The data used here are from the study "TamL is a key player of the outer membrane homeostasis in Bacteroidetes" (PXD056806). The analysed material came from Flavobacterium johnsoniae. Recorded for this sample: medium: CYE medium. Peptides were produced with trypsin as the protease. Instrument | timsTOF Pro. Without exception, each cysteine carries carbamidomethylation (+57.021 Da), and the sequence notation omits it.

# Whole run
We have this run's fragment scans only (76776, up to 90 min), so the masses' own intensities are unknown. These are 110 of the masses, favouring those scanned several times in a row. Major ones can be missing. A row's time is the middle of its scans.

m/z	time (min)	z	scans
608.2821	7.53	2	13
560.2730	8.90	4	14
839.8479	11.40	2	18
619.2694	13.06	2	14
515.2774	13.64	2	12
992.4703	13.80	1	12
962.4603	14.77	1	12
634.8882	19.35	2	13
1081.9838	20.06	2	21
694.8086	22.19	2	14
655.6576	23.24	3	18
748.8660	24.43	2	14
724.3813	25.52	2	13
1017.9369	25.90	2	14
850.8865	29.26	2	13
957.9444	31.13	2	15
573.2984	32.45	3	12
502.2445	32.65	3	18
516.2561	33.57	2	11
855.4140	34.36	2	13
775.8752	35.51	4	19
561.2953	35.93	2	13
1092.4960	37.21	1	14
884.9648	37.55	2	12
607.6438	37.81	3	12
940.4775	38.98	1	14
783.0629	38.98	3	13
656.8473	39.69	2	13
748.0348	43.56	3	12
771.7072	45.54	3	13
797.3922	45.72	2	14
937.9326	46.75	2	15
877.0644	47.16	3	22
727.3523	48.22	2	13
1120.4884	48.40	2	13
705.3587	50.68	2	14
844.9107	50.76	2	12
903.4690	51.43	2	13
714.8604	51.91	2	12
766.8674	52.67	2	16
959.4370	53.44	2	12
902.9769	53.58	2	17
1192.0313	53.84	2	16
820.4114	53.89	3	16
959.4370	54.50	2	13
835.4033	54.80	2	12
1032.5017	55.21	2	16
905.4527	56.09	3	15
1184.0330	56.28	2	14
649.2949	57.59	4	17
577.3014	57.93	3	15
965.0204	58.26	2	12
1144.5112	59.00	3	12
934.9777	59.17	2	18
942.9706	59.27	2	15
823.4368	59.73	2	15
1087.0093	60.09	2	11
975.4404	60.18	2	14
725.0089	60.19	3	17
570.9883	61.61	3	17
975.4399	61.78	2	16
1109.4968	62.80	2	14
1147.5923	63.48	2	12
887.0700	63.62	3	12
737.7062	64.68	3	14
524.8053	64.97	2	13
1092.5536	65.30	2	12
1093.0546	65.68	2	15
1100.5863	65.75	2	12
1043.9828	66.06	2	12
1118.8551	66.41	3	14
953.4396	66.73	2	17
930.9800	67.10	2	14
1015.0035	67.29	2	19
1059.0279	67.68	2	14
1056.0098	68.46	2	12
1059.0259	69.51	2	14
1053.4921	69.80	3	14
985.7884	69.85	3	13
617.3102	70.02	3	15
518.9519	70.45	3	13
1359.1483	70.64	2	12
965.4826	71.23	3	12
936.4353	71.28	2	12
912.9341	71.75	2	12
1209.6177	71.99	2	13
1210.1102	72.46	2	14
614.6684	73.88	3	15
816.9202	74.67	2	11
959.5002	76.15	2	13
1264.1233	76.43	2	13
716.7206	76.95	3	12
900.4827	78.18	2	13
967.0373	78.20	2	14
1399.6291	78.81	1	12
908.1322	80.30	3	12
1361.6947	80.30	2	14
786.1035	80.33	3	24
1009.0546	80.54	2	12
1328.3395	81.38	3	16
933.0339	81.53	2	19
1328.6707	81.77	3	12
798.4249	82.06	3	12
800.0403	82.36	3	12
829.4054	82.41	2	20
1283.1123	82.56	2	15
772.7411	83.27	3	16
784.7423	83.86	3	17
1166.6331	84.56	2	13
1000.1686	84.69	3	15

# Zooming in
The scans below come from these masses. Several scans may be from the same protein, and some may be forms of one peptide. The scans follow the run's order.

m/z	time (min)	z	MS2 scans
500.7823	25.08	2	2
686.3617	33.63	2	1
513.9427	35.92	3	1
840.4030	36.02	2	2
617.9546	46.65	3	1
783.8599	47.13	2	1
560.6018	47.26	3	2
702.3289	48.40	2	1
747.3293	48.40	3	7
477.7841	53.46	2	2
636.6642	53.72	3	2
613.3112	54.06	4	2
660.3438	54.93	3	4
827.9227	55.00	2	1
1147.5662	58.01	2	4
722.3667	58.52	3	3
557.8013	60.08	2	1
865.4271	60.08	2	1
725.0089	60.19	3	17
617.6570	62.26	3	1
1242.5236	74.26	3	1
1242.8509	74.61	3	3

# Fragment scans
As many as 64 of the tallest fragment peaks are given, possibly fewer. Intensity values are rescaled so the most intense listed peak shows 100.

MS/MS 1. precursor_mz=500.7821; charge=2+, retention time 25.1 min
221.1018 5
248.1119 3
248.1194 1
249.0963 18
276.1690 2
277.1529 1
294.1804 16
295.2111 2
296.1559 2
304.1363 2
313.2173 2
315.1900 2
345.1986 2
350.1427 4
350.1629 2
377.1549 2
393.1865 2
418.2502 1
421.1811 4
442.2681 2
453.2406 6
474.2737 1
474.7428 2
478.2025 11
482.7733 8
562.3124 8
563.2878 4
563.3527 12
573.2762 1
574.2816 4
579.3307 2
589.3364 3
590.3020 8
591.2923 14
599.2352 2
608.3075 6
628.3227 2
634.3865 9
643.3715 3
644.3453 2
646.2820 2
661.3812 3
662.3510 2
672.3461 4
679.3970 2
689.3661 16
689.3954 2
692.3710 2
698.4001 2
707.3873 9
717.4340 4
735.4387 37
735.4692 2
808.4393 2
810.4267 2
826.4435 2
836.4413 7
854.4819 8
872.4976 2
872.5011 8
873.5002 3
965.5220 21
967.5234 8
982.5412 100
ID: QHTAGLVFK [0.99]
Protein: OmpA/MotB domain protein (Fjoh_0697, A5FM39)
What each peak is: {"y2 +FK": 294.1804, "y5 +GLV": 563.3527, "y6 +A": 634.3865, "y7 +T": 735.4387, "y8 +H": 872.4976, "b5++": 248.1194, "b6 +L": 608.3075, "b7 +V": 707.3873, "y2-H2O": 276.1690, "y2-NH3": 277.1529, "y7-H2O": 717.4340, "y8-H2O": 854.4819, "b2-H2O": 248.1119, "b2-NH3": 249.0963, "b3-NH3": 350.1427, "b4-NH3": 421.1811, "b5-NH3": 478.2025, "b6-H2O": 590.3020, "b6-NH3": 591.2923, "b7-H2O": 689.3661, "b8-H2O": 836.4413}

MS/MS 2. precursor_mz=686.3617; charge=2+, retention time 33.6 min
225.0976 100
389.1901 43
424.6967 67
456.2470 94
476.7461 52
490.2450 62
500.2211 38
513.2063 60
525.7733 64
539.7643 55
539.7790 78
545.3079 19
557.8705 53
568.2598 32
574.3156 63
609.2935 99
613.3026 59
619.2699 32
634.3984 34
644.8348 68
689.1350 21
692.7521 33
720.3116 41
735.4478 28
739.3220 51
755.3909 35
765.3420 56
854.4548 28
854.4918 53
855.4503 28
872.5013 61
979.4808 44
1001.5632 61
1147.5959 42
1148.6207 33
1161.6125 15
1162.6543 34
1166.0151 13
Compared with scan 1, this peptide measures about 371.16 Da heavier. Shared peaks include that scan's y6, y7 and y8. Moved by the same mass: scan 1's b6 to 979.4808 (b9 here).
ID: SHFQHTAGLVFK [0.99]
Protein: OmpA/MotB domain protein (Fjoh_0697, A5FM39)
What each peak is: {"y6": 634.3984, "y7 +T": 735.4478, "y8 +H": 872.5013, "y10++ +FQ": 574.3156, "b2 +SH": 225.0976, "b4 +FQ": 500.2211, "b9": 979.4808, "b9++": 490.2450, "b10++ +V": 539.7790, "b11++ +F": 613.3026, "y8-H2O": 854.4918, "b5-H2O": 619.2699, "b6-H2O": 720.3116, "b8-H2O++": 424.6967}

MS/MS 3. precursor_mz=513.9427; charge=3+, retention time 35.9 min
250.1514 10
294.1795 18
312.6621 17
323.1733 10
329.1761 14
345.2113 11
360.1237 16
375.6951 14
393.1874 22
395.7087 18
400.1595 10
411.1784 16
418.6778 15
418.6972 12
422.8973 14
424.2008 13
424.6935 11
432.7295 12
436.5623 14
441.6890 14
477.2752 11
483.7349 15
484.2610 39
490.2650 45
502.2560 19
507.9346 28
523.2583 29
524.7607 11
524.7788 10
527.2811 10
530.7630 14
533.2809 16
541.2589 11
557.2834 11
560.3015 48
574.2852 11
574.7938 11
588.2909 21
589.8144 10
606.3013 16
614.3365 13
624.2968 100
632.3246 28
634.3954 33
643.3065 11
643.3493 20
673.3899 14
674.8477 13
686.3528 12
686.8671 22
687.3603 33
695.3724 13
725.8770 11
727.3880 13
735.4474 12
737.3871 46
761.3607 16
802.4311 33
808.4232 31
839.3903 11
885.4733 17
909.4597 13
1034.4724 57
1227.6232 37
ID: SKLESSVAITTM[+15.9949]GAK as its M+1 isotope [0.85]; else another sequence or form [0.15]
Protein: Outer membrane receptor proteins, mostly Fe transport (SAMN05444388_101690, A0A1M5H4G5)
What each peak is: {"y5": 523.2583, "y6 +T": 624.2968, "y7 +I": 737.3871, "y8 +A": 808.4232, "b6": 632.3246, "b8 +VA": 802.4311, "y6-CH4SO": 560.3015, "y7-CH4SO": 673.3899, "y8-H2O++": 395.7087, "b5-H2O": 527.2811, "p-NH3+++": 507.9346}

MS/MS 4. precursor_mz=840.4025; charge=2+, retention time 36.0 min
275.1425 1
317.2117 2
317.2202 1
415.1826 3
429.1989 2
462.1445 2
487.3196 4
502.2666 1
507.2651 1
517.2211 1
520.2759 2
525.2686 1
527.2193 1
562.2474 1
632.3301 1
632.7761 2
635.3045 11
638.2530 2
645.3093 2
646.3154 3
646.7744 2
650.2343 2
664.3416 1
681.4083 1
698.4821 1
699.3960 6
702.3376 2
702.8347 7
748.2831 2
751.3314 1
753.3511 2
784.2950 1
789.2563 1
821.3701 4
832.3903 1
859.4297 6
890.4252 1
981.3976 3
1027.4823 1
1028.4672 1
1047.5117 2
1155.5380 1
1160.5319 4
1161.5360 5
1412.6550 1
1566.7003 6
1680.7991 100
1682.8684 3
ID: IYDKDDACPDVAGLK [0.99]
Protein: OmpA/MotB domain protein (Fjoh_0697, A5FM39)
What each peak is: {"y3 +GLK": 317.2202, "y5 +VA": 487.3196, "y7 +PD": 699.3960, "y8 +C": 859.4297, "y11 +DDA": 1160.5319, "y13++ +DK": 702.3376, "y14 +Y": 1566.7003, "b4": 520.2759, "b5 +D": 635.3045, "b7 +DA": 821.3701, "b8 +C": 981.3976, "b11++ +PDV": 646.7744, "y10-H2O": 1027.4823, "y10-NH3": 1028.4672, "b4-H2O": 502.2666, "b11-NH3++": 638.2530, "y11 iso1": 1161.5360}

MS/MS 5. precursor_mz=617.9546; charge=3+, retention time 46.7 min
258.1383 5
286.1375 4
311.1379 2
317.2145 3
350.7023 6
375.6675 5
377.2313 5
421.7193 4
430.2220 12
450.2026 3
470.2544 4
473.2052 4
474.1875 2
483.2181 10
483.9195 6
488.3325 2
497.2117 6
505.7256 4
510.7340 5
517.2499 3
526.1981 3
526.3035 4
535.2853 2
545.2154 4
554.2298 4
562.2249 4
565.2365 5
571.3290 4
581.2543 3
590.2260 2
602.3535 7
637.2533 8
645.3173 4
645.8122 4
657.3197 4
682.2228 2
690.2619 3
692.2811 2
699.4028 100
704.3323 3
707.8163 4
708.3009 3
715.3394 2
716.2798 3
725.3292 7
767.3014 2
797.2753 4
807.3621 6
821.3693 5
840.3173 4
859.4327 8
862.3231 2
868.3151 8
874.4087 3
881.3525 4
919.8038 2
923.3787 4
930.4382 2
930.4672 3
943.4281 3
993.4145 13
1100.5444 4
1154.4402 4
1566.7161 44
Against scan 4, the neutral mass is about 172.05 Da heavier. The peaks in common include that scan's y3, y7, y8 and y14. Shifted by that mass: that scan's b5 to 807.3621 (b7 here), b7 to 993.4145 (b9 here).
ID: DGIYDKDDACPDVAGLK [0.90]
Protein: OmpA/MotB domain protein (Fjoh_0697, A5FM39)
What each peak is: {"y3 +GLK": 317.2145, "y6 +DVA": 602.3535, "y7 +P": 699.4028, "y8 +C": 859.4327, "y8++": 430.2220, "y9 +A": 930.4672, "y14": 1566.7161, "b3 +DGI": 286.1375, "b7": 807.3621, "b9 +DA": 993.4145, "b9++": 497.2117}

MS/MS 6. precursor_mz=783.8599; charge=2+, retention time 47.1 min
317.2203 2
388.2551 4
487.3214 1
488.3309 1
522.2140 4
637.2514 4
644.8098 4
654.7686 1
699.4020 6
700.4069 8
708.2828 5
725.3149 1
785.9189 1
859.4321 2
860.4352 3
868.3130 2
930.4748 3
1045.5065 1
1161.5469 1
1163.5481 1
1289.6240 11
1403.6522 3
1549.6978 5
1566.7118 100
Relative to scan 4, this peptide measures about 113.09 Da lighter. Shared peaks include that scan's y3, y5, y7 and y8. Moved by the same mass: scan 4's b5 to 522.2140 (b4 here), b7 to 708.2828 (b6 here), b8 to 868.3130 (b7 here).
ID: YDKDDACPDVAGLK [0.99]
Protein: OmpA/MotB domain protein (Fjoh_0697, A5FM39)
What each peak is: {"y3 +GLK": 317.2203, "y4 +A": 388.2551, "y5 +V": 487.3214, "y7 +PD": 699.4020, "y8 +C": 859.4321, "y9 +A": 930.4748, "y10 +D": 1045.5065, "y12++ +KD": 644.8098, "y13 +D": 1403.6522, "b4": 522.2140, "b5 +D": 637.2514, "b6 +A": 708.2828, "b7 +C": 868.3130, "p": 1566.7118}

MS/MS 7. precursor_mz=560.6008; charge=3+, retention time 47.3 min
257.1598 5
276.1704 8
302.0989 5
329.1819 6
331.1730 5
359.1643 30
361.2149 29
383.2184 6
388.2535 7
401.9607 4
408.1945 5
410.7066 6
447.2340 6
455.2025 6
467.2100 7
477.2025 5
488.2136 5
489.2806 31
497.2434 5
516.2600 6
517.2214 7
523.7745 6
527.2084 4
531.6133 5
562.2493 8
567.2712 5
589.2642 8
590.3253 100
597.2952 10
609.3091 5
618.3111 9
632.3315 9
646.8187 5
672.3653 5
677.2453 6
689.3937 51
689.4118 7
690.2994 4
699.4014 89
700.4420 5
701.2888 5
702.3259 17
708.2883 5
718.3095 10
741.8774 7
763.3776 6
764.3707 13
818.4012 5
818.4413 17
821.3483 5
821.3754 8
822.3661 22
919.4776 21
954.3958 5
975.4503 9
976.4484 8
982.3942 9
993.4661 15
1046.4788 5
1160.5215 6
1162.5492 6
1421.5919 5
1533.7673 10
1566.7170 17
The same neutral mass as scan 4, at another charge, but 11 min later. The peaks in common include that scan's y7, y11, y13++ and y14.
ID: IYDKDDACPDVAGLK [0.90]
Protein: OmpA/MotB domain protein (Fjoh_0697, A5FM39)
What each peak is: {"y4": 388.2535, "y7 +PDV": 699.4014, "y11": 1160.5215, "y13++ +DK": 702.3259, "y14 +Y": 1566.7170}

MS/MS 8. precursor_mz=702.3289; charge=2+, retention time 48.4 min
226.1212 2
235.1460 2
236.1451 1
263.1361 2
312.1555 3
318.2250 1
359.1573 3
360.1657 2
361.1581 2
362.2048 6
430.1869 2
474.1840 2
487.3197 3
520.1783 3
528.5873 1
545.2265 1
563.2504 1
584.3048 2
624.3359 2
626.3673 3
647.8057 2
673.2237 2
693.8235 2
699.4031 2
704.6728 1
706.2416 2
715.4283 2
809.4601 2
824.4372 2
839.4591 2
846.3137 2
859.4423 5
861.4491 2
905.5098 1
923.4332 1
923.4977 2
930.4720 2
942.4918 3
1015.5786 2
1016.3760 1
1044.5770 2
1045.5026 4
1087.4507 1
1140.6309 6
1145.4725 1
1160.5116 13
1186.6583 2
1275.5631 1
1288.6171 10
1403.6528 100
Relative to scan 6, this peptide measures about 163.06 Da lighter. Recurring here: that scan's y5, y7, y8, y9 and y10. Shifted by that mass: that scan's b4 to 359.1573 (b3 here), b5 to 474.1840 (b4 here), b6 to 545.2265 (b5 here).
ID: DKDDACPDVAGLK [0.99]
Protein: OmpA/MotB domain protein (Fjoh_0697, A5FM39)
What each peak is: {"y5": 487.3197, "y7 +PD": 699.4031, "y8 +C": 859.4423, "y9 +A": 930.4720, "y10 +D": 1045.5026, "y11 +D": 1160.5116, "y12 +K": 1288.6171, "b3 +DKD": 359.1573, "b4 +D": 474.1840, "b5 +A": 545.2265, "b10": 1087.4507, "b2-H2O": 226.1212, "p-NH3++": 693.8235, "p": 1403.6528, "PDV internal": 312.1555}

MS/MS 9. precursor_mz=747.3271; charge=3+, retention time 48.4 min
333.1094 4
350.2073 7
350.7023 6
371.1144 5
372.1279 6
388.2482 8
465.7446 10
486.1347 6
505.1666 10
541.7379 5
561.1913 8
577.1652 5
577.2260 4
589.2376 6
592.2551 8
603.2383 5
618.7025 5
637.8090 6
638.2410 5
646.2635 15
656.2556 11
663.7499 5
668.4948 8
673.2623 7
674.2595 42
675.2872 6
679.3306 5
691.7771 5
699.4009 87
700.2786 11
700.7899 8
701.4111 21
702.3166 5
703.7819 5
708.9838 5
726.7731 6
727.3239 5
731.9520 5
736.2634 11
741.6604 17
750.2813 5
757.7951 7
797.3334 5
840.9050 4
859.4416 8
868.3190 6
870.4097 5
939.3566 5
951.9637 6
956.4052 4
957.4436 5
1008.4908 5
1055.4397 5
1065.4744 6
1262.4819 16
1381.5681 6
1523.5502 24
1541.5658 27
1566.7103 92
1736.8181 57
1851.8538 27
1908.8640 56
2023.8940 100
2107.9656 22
Compared with scan 5, the neutral mass is about 388.12 Da heavier. Recurring here: that scan's y7, y8 and y14. Shifted by that mass: scan 5's b3 to 674.2595 (b7 here).
ID: DTDGDGIYDKDDACPDVAGLK [0.99]
Protein: OmpA/MotB domain protein (Fjoh_0697, A5FM39)
What each peak is: {"y4": 388.2482, "y7 +PDV": 699.4009, "y7++": 350.2073, "y8 +C": 859.4416, "y9++ +A": 465.7446, "y13++": 702.3166, "y14 +Y": 1566.7103, "y16 +GI": 1736.8181, "y17 +D": 1851.8538, "y18 +G": 1908.8640, "y19 +D": 2023.8940, "y20+++ +T": 708.9838, "b7": 674.2595, "b14": 1541.5658, "b4-H2O": 371.1144, "b7-H2O": 656.2556, "b11-H2O++": 589.2376, "b14-H2O": 1523.5502, "b16-H2O++": 868.3190, "a7": 646.2635, "p-NH3+++": 741.6604}

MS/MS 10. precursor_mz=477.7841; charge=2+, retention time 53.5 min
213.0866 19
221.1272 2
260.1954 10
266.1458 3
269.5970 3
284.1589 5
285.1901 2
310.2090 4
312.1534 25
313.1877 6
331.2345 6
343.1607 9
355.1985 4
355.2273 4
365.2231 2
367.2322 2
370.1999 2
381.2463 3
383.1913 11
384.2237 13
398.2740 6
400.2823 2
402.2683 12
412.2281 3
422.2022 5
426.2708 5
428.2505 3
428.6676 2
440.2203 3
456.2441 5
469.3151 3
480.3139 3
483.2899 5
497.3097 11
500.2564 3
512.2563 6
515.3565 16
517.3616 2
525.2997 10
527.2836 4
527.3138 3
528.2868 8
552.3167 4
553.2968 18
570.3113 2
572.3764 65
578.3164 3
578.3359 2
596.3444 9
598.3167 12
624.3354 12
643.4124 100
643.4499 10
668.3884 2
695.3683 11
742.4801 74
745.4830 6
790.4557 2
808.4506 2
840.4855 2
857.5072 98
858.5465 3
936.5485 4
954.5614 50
ID: PDVAGLAALK [0.99]
Protein: OmpA/MotB domain protein (Fjoh_0697, A5FM39)
What each peak is: {"y2 +LK": 260.1954, "y3 +A": 331.2345, "y4 +A": 402.2683, "y5 +L": 515.3565, "y6 +G": 572.3764, "y7 +A": 643.4124, "y8 +V": 742.4801, "y9 +D": 857.5072, "b2 +PD": 213.0866, "b3 +V": 312.1534, "b4 +A": 383.1913, "b5 +G": 440.2203, "b6 +L": 553.2968, "b7 +A": 624.3354, "b8 +A": 695.3683, "b9 +L": 808.4506, "y9-NH3": 840.4855, "b5-H2O": 422.2022, "b9-H2O": 790.4557, "a3": 284.1589, "a4": 355.1985, "a6": 525.2997, "p": 954.5614, "AGLA internal": 313.1877, "DVAG internal": 343.1607}

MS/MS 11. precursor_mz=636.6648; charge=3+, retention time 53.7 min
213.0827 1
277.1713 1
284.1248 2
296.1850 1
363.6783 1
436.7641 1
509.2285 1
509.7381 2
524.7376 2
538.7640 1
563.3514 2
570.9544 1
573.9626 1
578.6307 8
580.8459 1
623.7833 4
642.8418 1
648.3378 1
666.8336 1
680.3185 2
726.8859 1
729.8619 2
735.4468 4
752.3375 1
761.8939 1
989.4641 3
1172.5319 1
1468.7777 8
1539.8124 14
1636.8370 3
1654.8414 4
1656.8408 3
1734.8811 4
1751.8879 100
ID: GVPDAPSHFQHTAGLVFK [0.90]
Protein: OmpA/MotB domain protein (Fjoh_0697, A5FM39)
What each peak is: {"y5": 563.3514, "y7 +TA": 735.4468, "y11++": 642.8418, "y13 +PS": 1468.7777, "y14 +A": 1539.8124, "y15 +D": 1654.8414, "y16 +P": 1751.8879, "y14-NH3++": 761.8939, "y15-H2O": 1636.8370, "y16-NH3": 1734.8811, "b10-H2O++": 509.7381, "PDA internal": 284.1248}

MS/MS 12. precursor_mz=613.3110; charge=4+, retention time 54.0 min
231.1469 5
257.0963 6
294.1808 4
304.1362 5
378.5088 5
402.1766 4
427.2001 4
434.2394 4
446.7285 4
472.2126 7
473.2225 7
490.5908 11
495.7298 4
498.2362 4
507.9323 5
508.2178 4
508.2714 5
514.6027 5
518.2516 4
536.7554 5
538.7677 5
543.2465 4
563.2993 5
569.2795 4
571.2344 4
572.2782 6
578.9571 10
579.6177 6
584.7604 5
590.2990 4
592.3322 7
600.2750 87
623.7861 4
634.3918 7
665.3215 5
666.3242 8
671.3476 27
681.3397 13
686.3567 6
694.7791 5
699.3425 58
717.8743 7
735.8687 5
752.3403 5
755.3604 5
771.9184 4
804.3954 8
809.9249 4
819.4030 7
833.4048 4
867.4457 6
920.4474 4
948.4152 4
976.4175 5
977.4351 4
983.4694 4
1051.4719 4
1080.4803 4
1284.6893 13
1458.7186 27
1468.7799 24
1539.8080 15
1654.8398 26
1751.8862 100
Compared with scan 11, this peptide measures about 542.24 Da heavier. Recurring here: that scan's y13, y14, y15 and y16.
ID: REDAAGVPDAPSHFQHTAGLVFK [0.99]
Protein: OmpA/MotB domain protein (Fjoh_0697, A5FM39)
What each peak is: {"y2 +FK": 294.1808, "y6": 634.3918, "y11": 1284.6893, "y12++ +S": 686.3567, "y13 +P": 1468.7799, "y14 +A": 1539.8080, "y15 +D": 1654.8398, "y16 +P": 1751.8862, "b4": 472.2126, "b5 +A": 543.2465, "b6 +G": 600.2750, "b7 +V": 699.3425, "y15-NH3++": 819.4030, "y16-H2O++": 867.4457, "b7-H2O": 681.3397, "a6": 572.2782, "a7": 671.3476}

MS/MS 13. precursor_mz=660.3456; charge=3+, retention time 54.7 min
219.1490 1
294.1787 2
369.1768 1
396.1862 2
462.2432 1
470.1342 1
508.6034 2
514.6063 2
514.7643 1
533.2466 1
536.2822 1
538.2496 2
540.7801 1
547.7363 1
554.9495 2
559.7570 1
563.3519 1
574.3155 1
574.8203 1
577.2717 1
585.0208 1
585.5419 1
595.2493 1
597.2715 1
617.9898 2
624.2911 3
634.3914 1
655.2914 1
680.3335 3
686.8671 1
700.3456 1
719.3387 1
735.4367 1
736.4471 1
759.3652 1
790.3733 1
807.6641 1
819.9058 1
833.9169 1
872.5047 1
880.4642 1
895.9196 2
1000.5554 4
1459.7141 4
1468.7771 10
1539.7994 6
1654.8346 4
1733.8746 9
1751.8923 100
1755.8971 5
Compared with scan 11, the neutral mass is about 71.04 Da heavier. Shared peaks include that scan's y5, y7, y13, y14, y15 and y16.
ID: AGVPDAPSHFQHTAGLVFK [0.99]
Protein: OmpA/MotB domain protein (Fjoh_0697, A5FM39)
What each peak is: {"y2 +FK": 294.1787, "y5 +GLV": 563.3519, "y6 +A": 634.3914, "y7 +T": 735.4367, "y8 +H": 872.5047, "y9 +Q": 1000.5554, "y10++ +F": 574.3155, "y13 +PSH": 1468.7771, "y14 +A": 1539.7994, "y15 +D": 1654.8346, "y16 +P": 1751.8923, "y16-H2O": 1733.8746, "GVPD internal": 369.1768, "y10++ iso1": 574.8203}

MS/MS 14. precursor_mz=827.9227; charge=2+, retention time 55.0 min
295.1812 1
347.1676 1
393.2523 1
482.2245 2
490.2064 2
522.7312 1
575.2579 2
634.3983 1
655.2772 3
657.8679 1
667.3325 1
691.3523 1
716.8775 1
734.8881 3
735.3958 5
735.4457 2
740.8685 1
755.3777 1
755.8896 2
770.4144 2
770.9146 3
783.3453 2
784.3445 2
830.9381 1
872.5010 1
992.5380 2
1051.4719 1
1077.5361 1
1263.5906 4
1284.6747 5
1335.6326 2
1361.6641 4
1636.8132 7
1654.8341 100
Relative to scan 2, this peptide measures about 283.12 Da heavier. Recurring here: scan 2's y6, y7 and y8. Shifted by that mass: that scan's b4 to 783.3453 (b7 here).
ID: DAPSHFQHTAGLVFK [0.99]
Protein: OmpA/MotB domain protein (Fjoh_0697, A5FM39)
What each peak is: {"y3 +VFK": 393.2523, "y6 +AGL": 634.3983, "y7 +T": 735.4457, "y8 +H": 872.5010, "y11 +HFQ": 1284.6747, "y13++ +PS": 734.8881, "y14++ +A": 770.4144, "b6": 655.2772, "b7 +Q": 783.3453, "b11++": 575.2579, "b13 +LV": 1361.6641, "b5-H2O": 490.2064, "p": 1654.8341, "y13++ iso1": 735.3958, "y14++ iso1": 770.9146}

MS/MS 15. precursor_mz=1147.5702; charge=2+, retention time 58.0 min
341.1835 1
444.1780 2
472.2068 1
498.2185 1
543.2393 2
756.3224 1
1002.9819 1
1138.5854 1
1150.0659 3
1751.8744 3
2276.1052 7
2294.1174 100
ID: EDAAGVPDAPSHFQHTAGLVFK [0.60]; else another sequence or form [0.40]
Protein: OmpA/MotB domain protein (Fjoh_0697, A5FM39), if the peptide is right
What each peak is: {"y16": 1751.8744, "b5": 444.1780, "b6 +V": 543.2393, "p": 2294.1174}

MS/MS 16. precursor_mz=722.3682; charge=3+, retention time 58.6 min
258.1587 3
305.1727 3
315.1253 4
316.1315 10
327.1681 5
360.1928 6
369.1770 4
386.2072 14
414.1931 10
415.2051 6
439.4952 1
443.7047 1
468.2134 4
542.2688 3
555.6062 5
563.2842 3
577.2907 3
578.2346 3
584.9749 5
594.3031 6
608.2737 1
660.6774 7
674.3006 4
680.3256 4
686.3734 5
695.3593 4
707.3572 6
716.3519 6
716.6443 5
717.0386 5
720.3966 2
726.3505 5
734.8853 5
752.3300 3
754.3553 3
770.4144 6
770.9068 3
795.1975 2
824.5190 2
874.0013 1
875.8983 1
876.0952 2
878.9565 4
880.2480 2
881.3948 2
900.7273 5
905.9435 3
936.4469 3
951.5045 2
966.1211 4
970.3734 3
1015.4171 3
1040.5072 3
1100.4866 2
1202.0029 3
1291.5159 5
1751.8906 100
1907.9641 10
ID: DAAGVPDAPSHFQHTAGLVFK [0.70]; else another sequence or form [0.30]
Protein: OmpA/MotB domain protein (Fjoh_0697, A5FM39), if the peptide is right
What each peak is: {"y12++": 686.3734, "y13++ +P": 734.8853, "y14++ +A": 770.4144, "y16 +PD": 1751.8906, "y18 +GV": 1907.9641, "b4": 315.1253, "b5 +V": 414.1931, "b10": 881.3948, "b19++": 936.4469, "b7-H2O": 608.2737, "p-H2O+++": 716.3519, "GVPD internal": 369.1770}

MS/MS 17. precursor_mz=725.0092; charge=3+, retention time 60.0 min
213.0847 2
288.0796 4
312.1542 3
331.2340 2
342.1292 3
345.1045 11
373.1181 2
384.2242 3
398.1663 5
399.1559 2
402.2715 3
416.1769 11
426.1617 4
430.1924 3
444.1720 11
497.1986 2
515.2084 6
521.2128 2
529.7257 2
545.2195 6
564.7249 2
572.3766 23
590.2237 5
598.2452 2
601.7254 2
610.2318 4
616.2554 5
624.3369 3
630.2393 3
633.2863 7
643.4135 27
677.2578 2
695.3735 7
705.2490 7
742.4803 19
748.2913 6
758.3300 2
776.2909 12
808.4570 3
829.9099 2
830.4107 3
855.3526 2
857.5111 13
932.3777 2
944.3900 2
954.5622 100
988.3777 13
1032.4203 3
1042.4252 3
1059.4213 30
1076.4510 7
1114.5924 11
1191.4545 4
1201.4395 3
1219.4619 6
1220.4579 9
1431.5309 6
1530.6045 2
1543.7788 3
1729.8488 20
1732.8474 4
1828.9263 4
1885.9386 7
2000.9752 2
Against scan 10, this peptide measures about 1218.45 Da heavier. The peaks in common include scan 10's y3, y4, y6, y7, y8 and y9. Moved by the same mass: scan 10's b2 to 1431.5309 (b14 here), b3 to 1530.6045 (b15 here).
ID: DGDGVADKDDACPDVAGLAALK [0.99]
Protein: OmpA/MotB domain protein (Fjoh_0697, A5FM39)
What each peak is: {"y3 +ALK": 331.2340, "y4 +A": 402.2715, "y6 +GL": 572.3766, "y7 +A": 643.4135, "y8 +V": 742.4803, "y9 +D": 857.5111, "y10 +P": 954.5622, "y11 +C": 1114.5924, "y15": 1543.7788, "y16++ +D": 829.9099, "y17 +A": 1729.8488, "y18 +V": 1828.9263, "y19 +G": 1885.9386, "y20 +D": 2000.9752, "b3 +DGD": 288.0796, "b4 +G": 345.1045, "b5 +V": 444.1720, "b6 +A": 515.2084, "b7 +D": 630.2393, "b8 +K": 758.3300, "b10 +DD": 988.3777, "b11 +A": 1059.4213, "b12 +C": 1219.4619, "b12++": 610.2318, "b14 +PD": 1431.5309, "b15 +V": 1530.6045, "b5-H2O": 426.1617, "b6-H2O": 497.1986, "b9-H2O": 855.3526, "b11-H2O++": 521.2128, "b12-H2O": 1201.4395, "b12-NH3++": 601.7254, "a5": 416.1769, "a12": 1191.4545, "PDV internal": 312.1542, "CPD internal": 373.1181, "ADKD internal": 430.1924, "y16++ iso1": 830.4107}

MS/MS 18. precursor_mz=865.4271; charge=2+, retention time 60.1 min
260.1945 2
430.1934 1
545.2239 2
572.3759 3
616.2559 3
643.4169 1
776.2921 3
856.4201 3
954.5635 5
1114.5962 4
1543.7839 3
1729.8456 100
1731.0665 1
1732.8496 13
Relative to scan 17, this peptide measures about 443.17 Da lighter. Shared peaks include scan 17's y6, y7, y10, y11 and y15. Moved by the same mass: scan 17's b10 to 545.2239 (b5 here), b11 to 616.2559 (b6 here), b12 to 776.2921 (b7 here).
ID: ADKDDACPDVAGLAALK [0.99]
Protein: OmpA/MotB domain protein (Fjoh_0697, A5FM39)
What each peak is: {"y2 +LK": 260.1945, "y6": 572.3759, "y7 +A": 643.4169, "y10 +PDV": 954.5635, "y11 +C": 1114.5962, "y15": 1543.7839, "b4": 430.1934, "b5 +D": 545.2239, "b6 +A": 616.2559, "b7 +C": 776.2921, "p-H2O++": 856.4201, "p": 1729.8456}

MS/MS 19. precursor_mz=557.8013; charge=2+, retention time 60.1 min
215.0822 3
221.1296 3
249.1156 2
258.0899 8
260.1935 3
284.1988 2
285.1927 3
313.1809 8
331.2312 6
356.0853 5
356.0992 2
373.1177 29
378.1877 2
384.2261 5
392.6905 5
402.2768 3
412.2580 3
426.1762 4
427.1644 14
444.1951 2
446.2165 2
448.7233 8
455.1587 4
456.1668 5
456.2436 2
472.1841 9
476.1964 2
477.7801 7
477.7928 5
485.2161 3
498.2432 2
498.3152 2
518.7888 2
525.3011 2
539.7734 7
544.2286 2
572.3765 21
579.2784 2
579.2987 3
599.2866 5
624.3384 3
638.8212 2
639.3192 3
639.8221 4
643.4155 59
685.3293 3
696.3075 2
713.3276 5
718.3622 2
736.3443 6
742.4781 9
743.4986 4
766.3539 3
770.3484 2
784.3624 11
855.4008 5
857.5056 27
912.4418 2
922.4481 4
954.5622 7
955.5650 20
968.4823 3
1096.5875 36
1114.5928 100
Against scan 10, this peptide measures about 160.03 Da heavier. The peaks in common include scan 10's y2, y3, y4, y6, y7, y8 and y9. Moved by the same mass: scan 10's b2 to 373.1177 (b3 here), b3 to 472.1841 (b4 here), b6 to 713.3276 (b7 here), b7 to 784.3624 (b8 here), b8 to 855.4008 (b9 here).
ID: CPDVAGLAALK [0.99]
Protein: OmpA/MotB domain protein (Fjoh_0697, A5FM39)
What each peak is: {"y2 +LK": 260.1935, "y3 +A": 331.2312, "y4 +A": 402.2768, "y6 +GL": 572.3765, "y7 +A": 643.4155, "y8 +V": 742.4781, "y9 +D": 857.5056, "y10 +P": 954.5622, "y10++": 477.7801, "b2 +CP": 258.0899, "b3 +D": 373.1177, "b4 +V": 472.1841, "b7 +AGL": 713.3276, "b8 +A": 784.3624, "b9 +A": 855.4008, "b10 +L": 968.4823, "b8-H2O": 766.3539, "a7": 685.3293, "p": 1114.5928}

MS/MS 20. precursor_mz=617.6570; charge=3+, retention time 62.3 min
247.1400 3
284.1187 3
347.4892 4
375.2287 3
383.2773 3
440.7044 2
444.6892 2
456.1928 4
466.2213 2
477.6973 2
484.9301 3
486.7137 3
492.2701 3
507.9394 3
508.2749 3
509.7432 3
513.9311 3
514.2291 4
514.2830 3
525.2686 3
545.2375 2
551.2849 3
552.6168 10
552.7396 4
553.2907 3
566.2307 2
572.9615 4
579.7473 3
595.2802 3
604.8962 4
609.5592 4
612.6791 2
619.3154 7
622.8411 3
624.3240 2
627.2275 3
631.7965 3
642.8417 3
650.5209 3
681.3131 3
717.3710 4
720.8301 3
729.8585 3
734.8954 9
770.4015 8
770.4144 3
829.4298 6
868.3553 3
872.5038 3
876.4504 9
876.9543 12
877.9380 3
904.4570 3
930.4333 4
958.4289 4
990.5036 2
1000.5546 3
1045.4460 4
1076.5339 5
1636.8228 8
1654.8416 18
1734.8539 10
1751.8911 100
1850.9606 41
Compared with scan 11, the neutral mass is about 57.02 Da lighter. The peaks in common include that scan's y11++, y15 and y16.
ID: VPDAPSHFQHTAGLVFK [0.99]
Protein: OmpA/MotB domain protein (Fjoh_0697, A5FM39)
What each peak is: {"y8": 872.5038, "y9 +Q": 1000.5546, "y11++ +HF": 642.8417, "y13++ +PS": 734.8954, "y14++ +A": 770.4015, "y15 +D": 1654.8416, "y16 +P": 1751.8911, "y16++": 876.4504, "b14++": 729.8585, "y9-NH3++": 492.2701, "y15-H2O": 1636.8228, "y16-NH3": 1734.8539, "p": 1850.9606, "y16++ iso1": 876.9543}

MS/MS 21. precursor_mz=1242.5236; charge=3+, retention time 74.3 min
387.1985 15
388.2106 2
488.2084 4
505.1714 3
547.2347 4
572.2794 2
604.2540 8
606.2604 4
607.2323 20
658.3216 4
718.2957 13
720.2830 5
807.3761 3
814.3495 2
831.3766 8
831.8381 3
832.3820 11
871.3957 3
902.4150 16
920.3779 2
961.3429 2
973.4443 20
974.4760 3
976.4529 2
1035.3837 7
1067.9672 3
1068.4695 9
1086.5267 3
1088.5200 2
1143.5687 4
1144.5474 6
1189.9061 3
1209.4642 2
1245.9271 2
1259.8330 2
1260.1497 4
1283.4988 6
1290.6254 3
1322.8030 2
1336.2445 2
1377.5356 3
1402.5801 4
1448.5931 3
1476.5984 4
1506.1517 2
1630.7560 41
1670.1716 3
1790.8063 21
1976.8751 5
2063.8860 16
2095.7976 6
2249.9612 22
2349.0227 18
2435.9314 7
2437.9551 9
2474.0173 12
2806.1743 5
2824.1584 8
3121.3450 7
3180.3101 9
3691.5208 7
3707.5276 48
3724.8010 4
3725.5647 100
ID: QFNGCPDTDGDGIVDASDACPNEFGLAALNGCPDR [0.98]
Protein: OmpA/MotB domain protein (Fjoh_0697, A5FM39)
What each peak is: {"y3 +PDR": 387.1985, "y4 +C": 547.2347, "y5 +G": 604.2540, "y6 +N": 718.2957, "y7 +L": 831.3766, "y8 +A": 902.4150, "y9 +A": 973.4443, "y10 +L": 1086.5267, "y11 +G": 1143.5687, "y11++": 572.2794, "y12 +F": 1290.6254, "y15 +PNE": 1630.7560, "y16 +C": 1790.8063, "y18 +DA": 1976.8751, "y19 +S": 2063.8860, "y20++ +A": 1067.9672, "y21 +D": 2249.9612, "y22 +V": 2349.0227, "y27": 2806.1743, "b5": 607.2323, "b9": 1035.3837, "b13": 1377.5356, "b14 +V": 1476.5984, "b20": 2095.7976, "b23 +PNE": 2435.9314, "b27": 2824.1584, "y7-NH3": 814.3495, "y15-NH3++": 807.3761, "p": 3725.5647, "PNEFGL internal": 658.3216}

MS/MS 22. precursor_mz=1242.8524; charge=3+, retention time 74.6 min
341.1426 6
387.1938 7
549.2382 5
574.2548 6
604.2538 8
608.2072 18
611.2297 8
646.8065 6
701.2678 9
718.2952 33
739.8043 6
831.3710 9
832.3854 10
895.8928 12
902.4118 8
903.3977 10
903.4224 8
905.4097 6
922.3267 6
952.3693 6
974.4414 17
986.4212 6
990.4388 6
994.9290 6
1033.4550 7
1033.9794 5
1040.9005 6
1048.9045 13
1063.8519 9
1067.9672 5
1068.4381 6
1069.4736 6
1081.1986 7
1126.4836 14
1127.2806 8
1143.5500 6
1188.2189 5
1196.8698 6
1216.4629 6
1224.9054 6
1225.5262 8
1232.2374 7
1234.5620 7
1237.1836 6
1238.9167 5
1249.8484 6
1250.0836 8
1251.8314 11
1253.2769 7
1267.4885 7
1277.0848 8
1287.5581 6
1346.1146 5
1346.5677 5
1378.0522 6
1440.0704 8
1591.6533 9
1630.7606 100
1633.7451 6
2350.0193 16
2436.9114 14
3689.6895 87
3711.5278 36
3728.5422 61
Compared with scan 21, this peptide measures about 0.99 Da heavier. The peaks in common include that scan's y3, y5, y6, y7, y8, y11, y15 and y20++. Shifted by that mass: that scan's b5 to 608.2072, b23 to 2436.9114.
ID: QFN[+0.9840]GCPDTDGDGIVDASDACPNEFGLAALNGCPDR [0.75]; else Q[+0.9840]FNGCPDTDGDGIVDASDACPNEFGLAALNGCPDR [0.10]
Protein: OmpA/MotB domain protein (Fjoh_0697, A5FM39)
What each peak is, taking the likeliest candidate: {"y3 +PDR": 387.1938, "y5 +GC": 604.2538, "y6 +N": 718.2952, "y7 +L": 831.3710, "y8 +A": 902.4118, "y11 +GLA": 1143.5500, "y15": 1630.7606, "y16++ +C": 895.8928, "y20++": 1067.9672, "y26++": 1346.1146, "b5": 608.2072, "b23": 2436.9114, "y6-NH3": 701.2678, "p-NH3+++": 1237.1836, "PNE internal": 341.1426, "y8 iso1": 903.4224}

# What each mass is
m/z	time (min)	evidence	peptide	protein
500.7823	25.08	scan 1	QHTAGLVFK	OmpA/MotB domain protein (A5FM39)
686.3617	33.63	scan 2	SHFQHTAGLVFK	OmpA/MotB domain protein (A5FM39)
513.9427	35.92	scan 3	SKLESSVAITTM[+15.9949]GAK as its M+1 isotope	Outer membrane receptor proteins, mostly Fe transport (A0A1M5H4G5)
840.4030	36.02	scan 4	IYDKDDACPDVAGLK	OmpA/MotB domain protein (A5FM39)
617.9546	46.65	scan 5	DGIYDKDDACPDVAGLK	OmpA/MotB domain protein (A5FM39)
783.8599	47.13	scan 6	YDKDDACPDVAGLK	OmpA/MotB domain protein (A5FM39)
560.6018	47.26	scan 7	IYDKDDACPDVAGLK	OmpA/MotB domain protein (A5FM39)
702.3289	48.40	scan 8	DKDDACPDVAGLK	OmpA/MotB domain protein (A5FM39)
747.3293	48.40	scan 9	DTDGDGIYDKDDACPDVAGLK	OmpA/MotB domain protein (A5FM39)
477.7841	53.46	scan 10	PDVAGLAALK	OmpA/MotB domain protein (A5FM39)
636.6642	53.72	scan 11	GVPDAPSHFQHTAGLVFK	OmpA/MotB domain protein (A5FM39)
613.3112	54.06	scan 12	REDAAGVPDAPSHFQHTAGLVFK	OmpA/MotB domain protein (A5FM39)
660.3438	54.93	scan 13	AGVPDAPSHFQHTAGLVFK	OmpA/MotB domain protein (A5FM39)
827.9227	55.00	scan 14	DAPSHFQHTAGLVFK	OmpA/MotB domain protein (A5FM39)
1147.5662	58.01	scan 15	EDAAGVPDAPSHFQHTAGLVFK (uncertain)	OmpA/MotB domain protein (A5FM39), if the peptide is right
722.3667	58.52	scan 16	DAAGVPDAPSHFQHTAGLVFK (uncertain)	OmpA/MotB domain protein (A5FM39), if the peptide is right
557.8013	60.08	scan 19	CPDVAGLAALK	OmpA/MotB domain protein (A5FM39)
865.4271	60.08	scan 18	ADKDDACPDVAGLAALK	OmpA/MotB domain protein (A5FM39)
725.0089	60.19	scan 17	DGDGVADKDDACPDVAGLAALK	OmpA/MotB domain protein (A5FM39)
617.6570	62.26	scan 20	VPDAPSHFQHTAGLVFK	OmpA/MotB domain protein (A5FM39)
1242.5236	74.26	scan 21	QFNGCPDTDGDGIVDASDACPNEFGLAALNGCPDR	OmpA/MotB domain protein (A5FM39)
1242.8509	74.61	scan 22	QFN[+0.9840]GCPDTDGDGIVDASDACPNEFGLAALNGCPDR (site uncertain)	OmpA/MotB domain protein (A5FM39)

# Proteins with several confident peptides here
- Scans 1, 2, 4, 5, 6, 7, 8, 9, 10, 11, 12, 13, 14, 17, 18, 19, 20, 21 and 22: 17 peptides of OmpA/MotB domain protein (Fjoh_0697, A5FM39). These scans cover residues 193-215 and 220-297 of its 487 residues. Scans 15 and 16 may belong here too.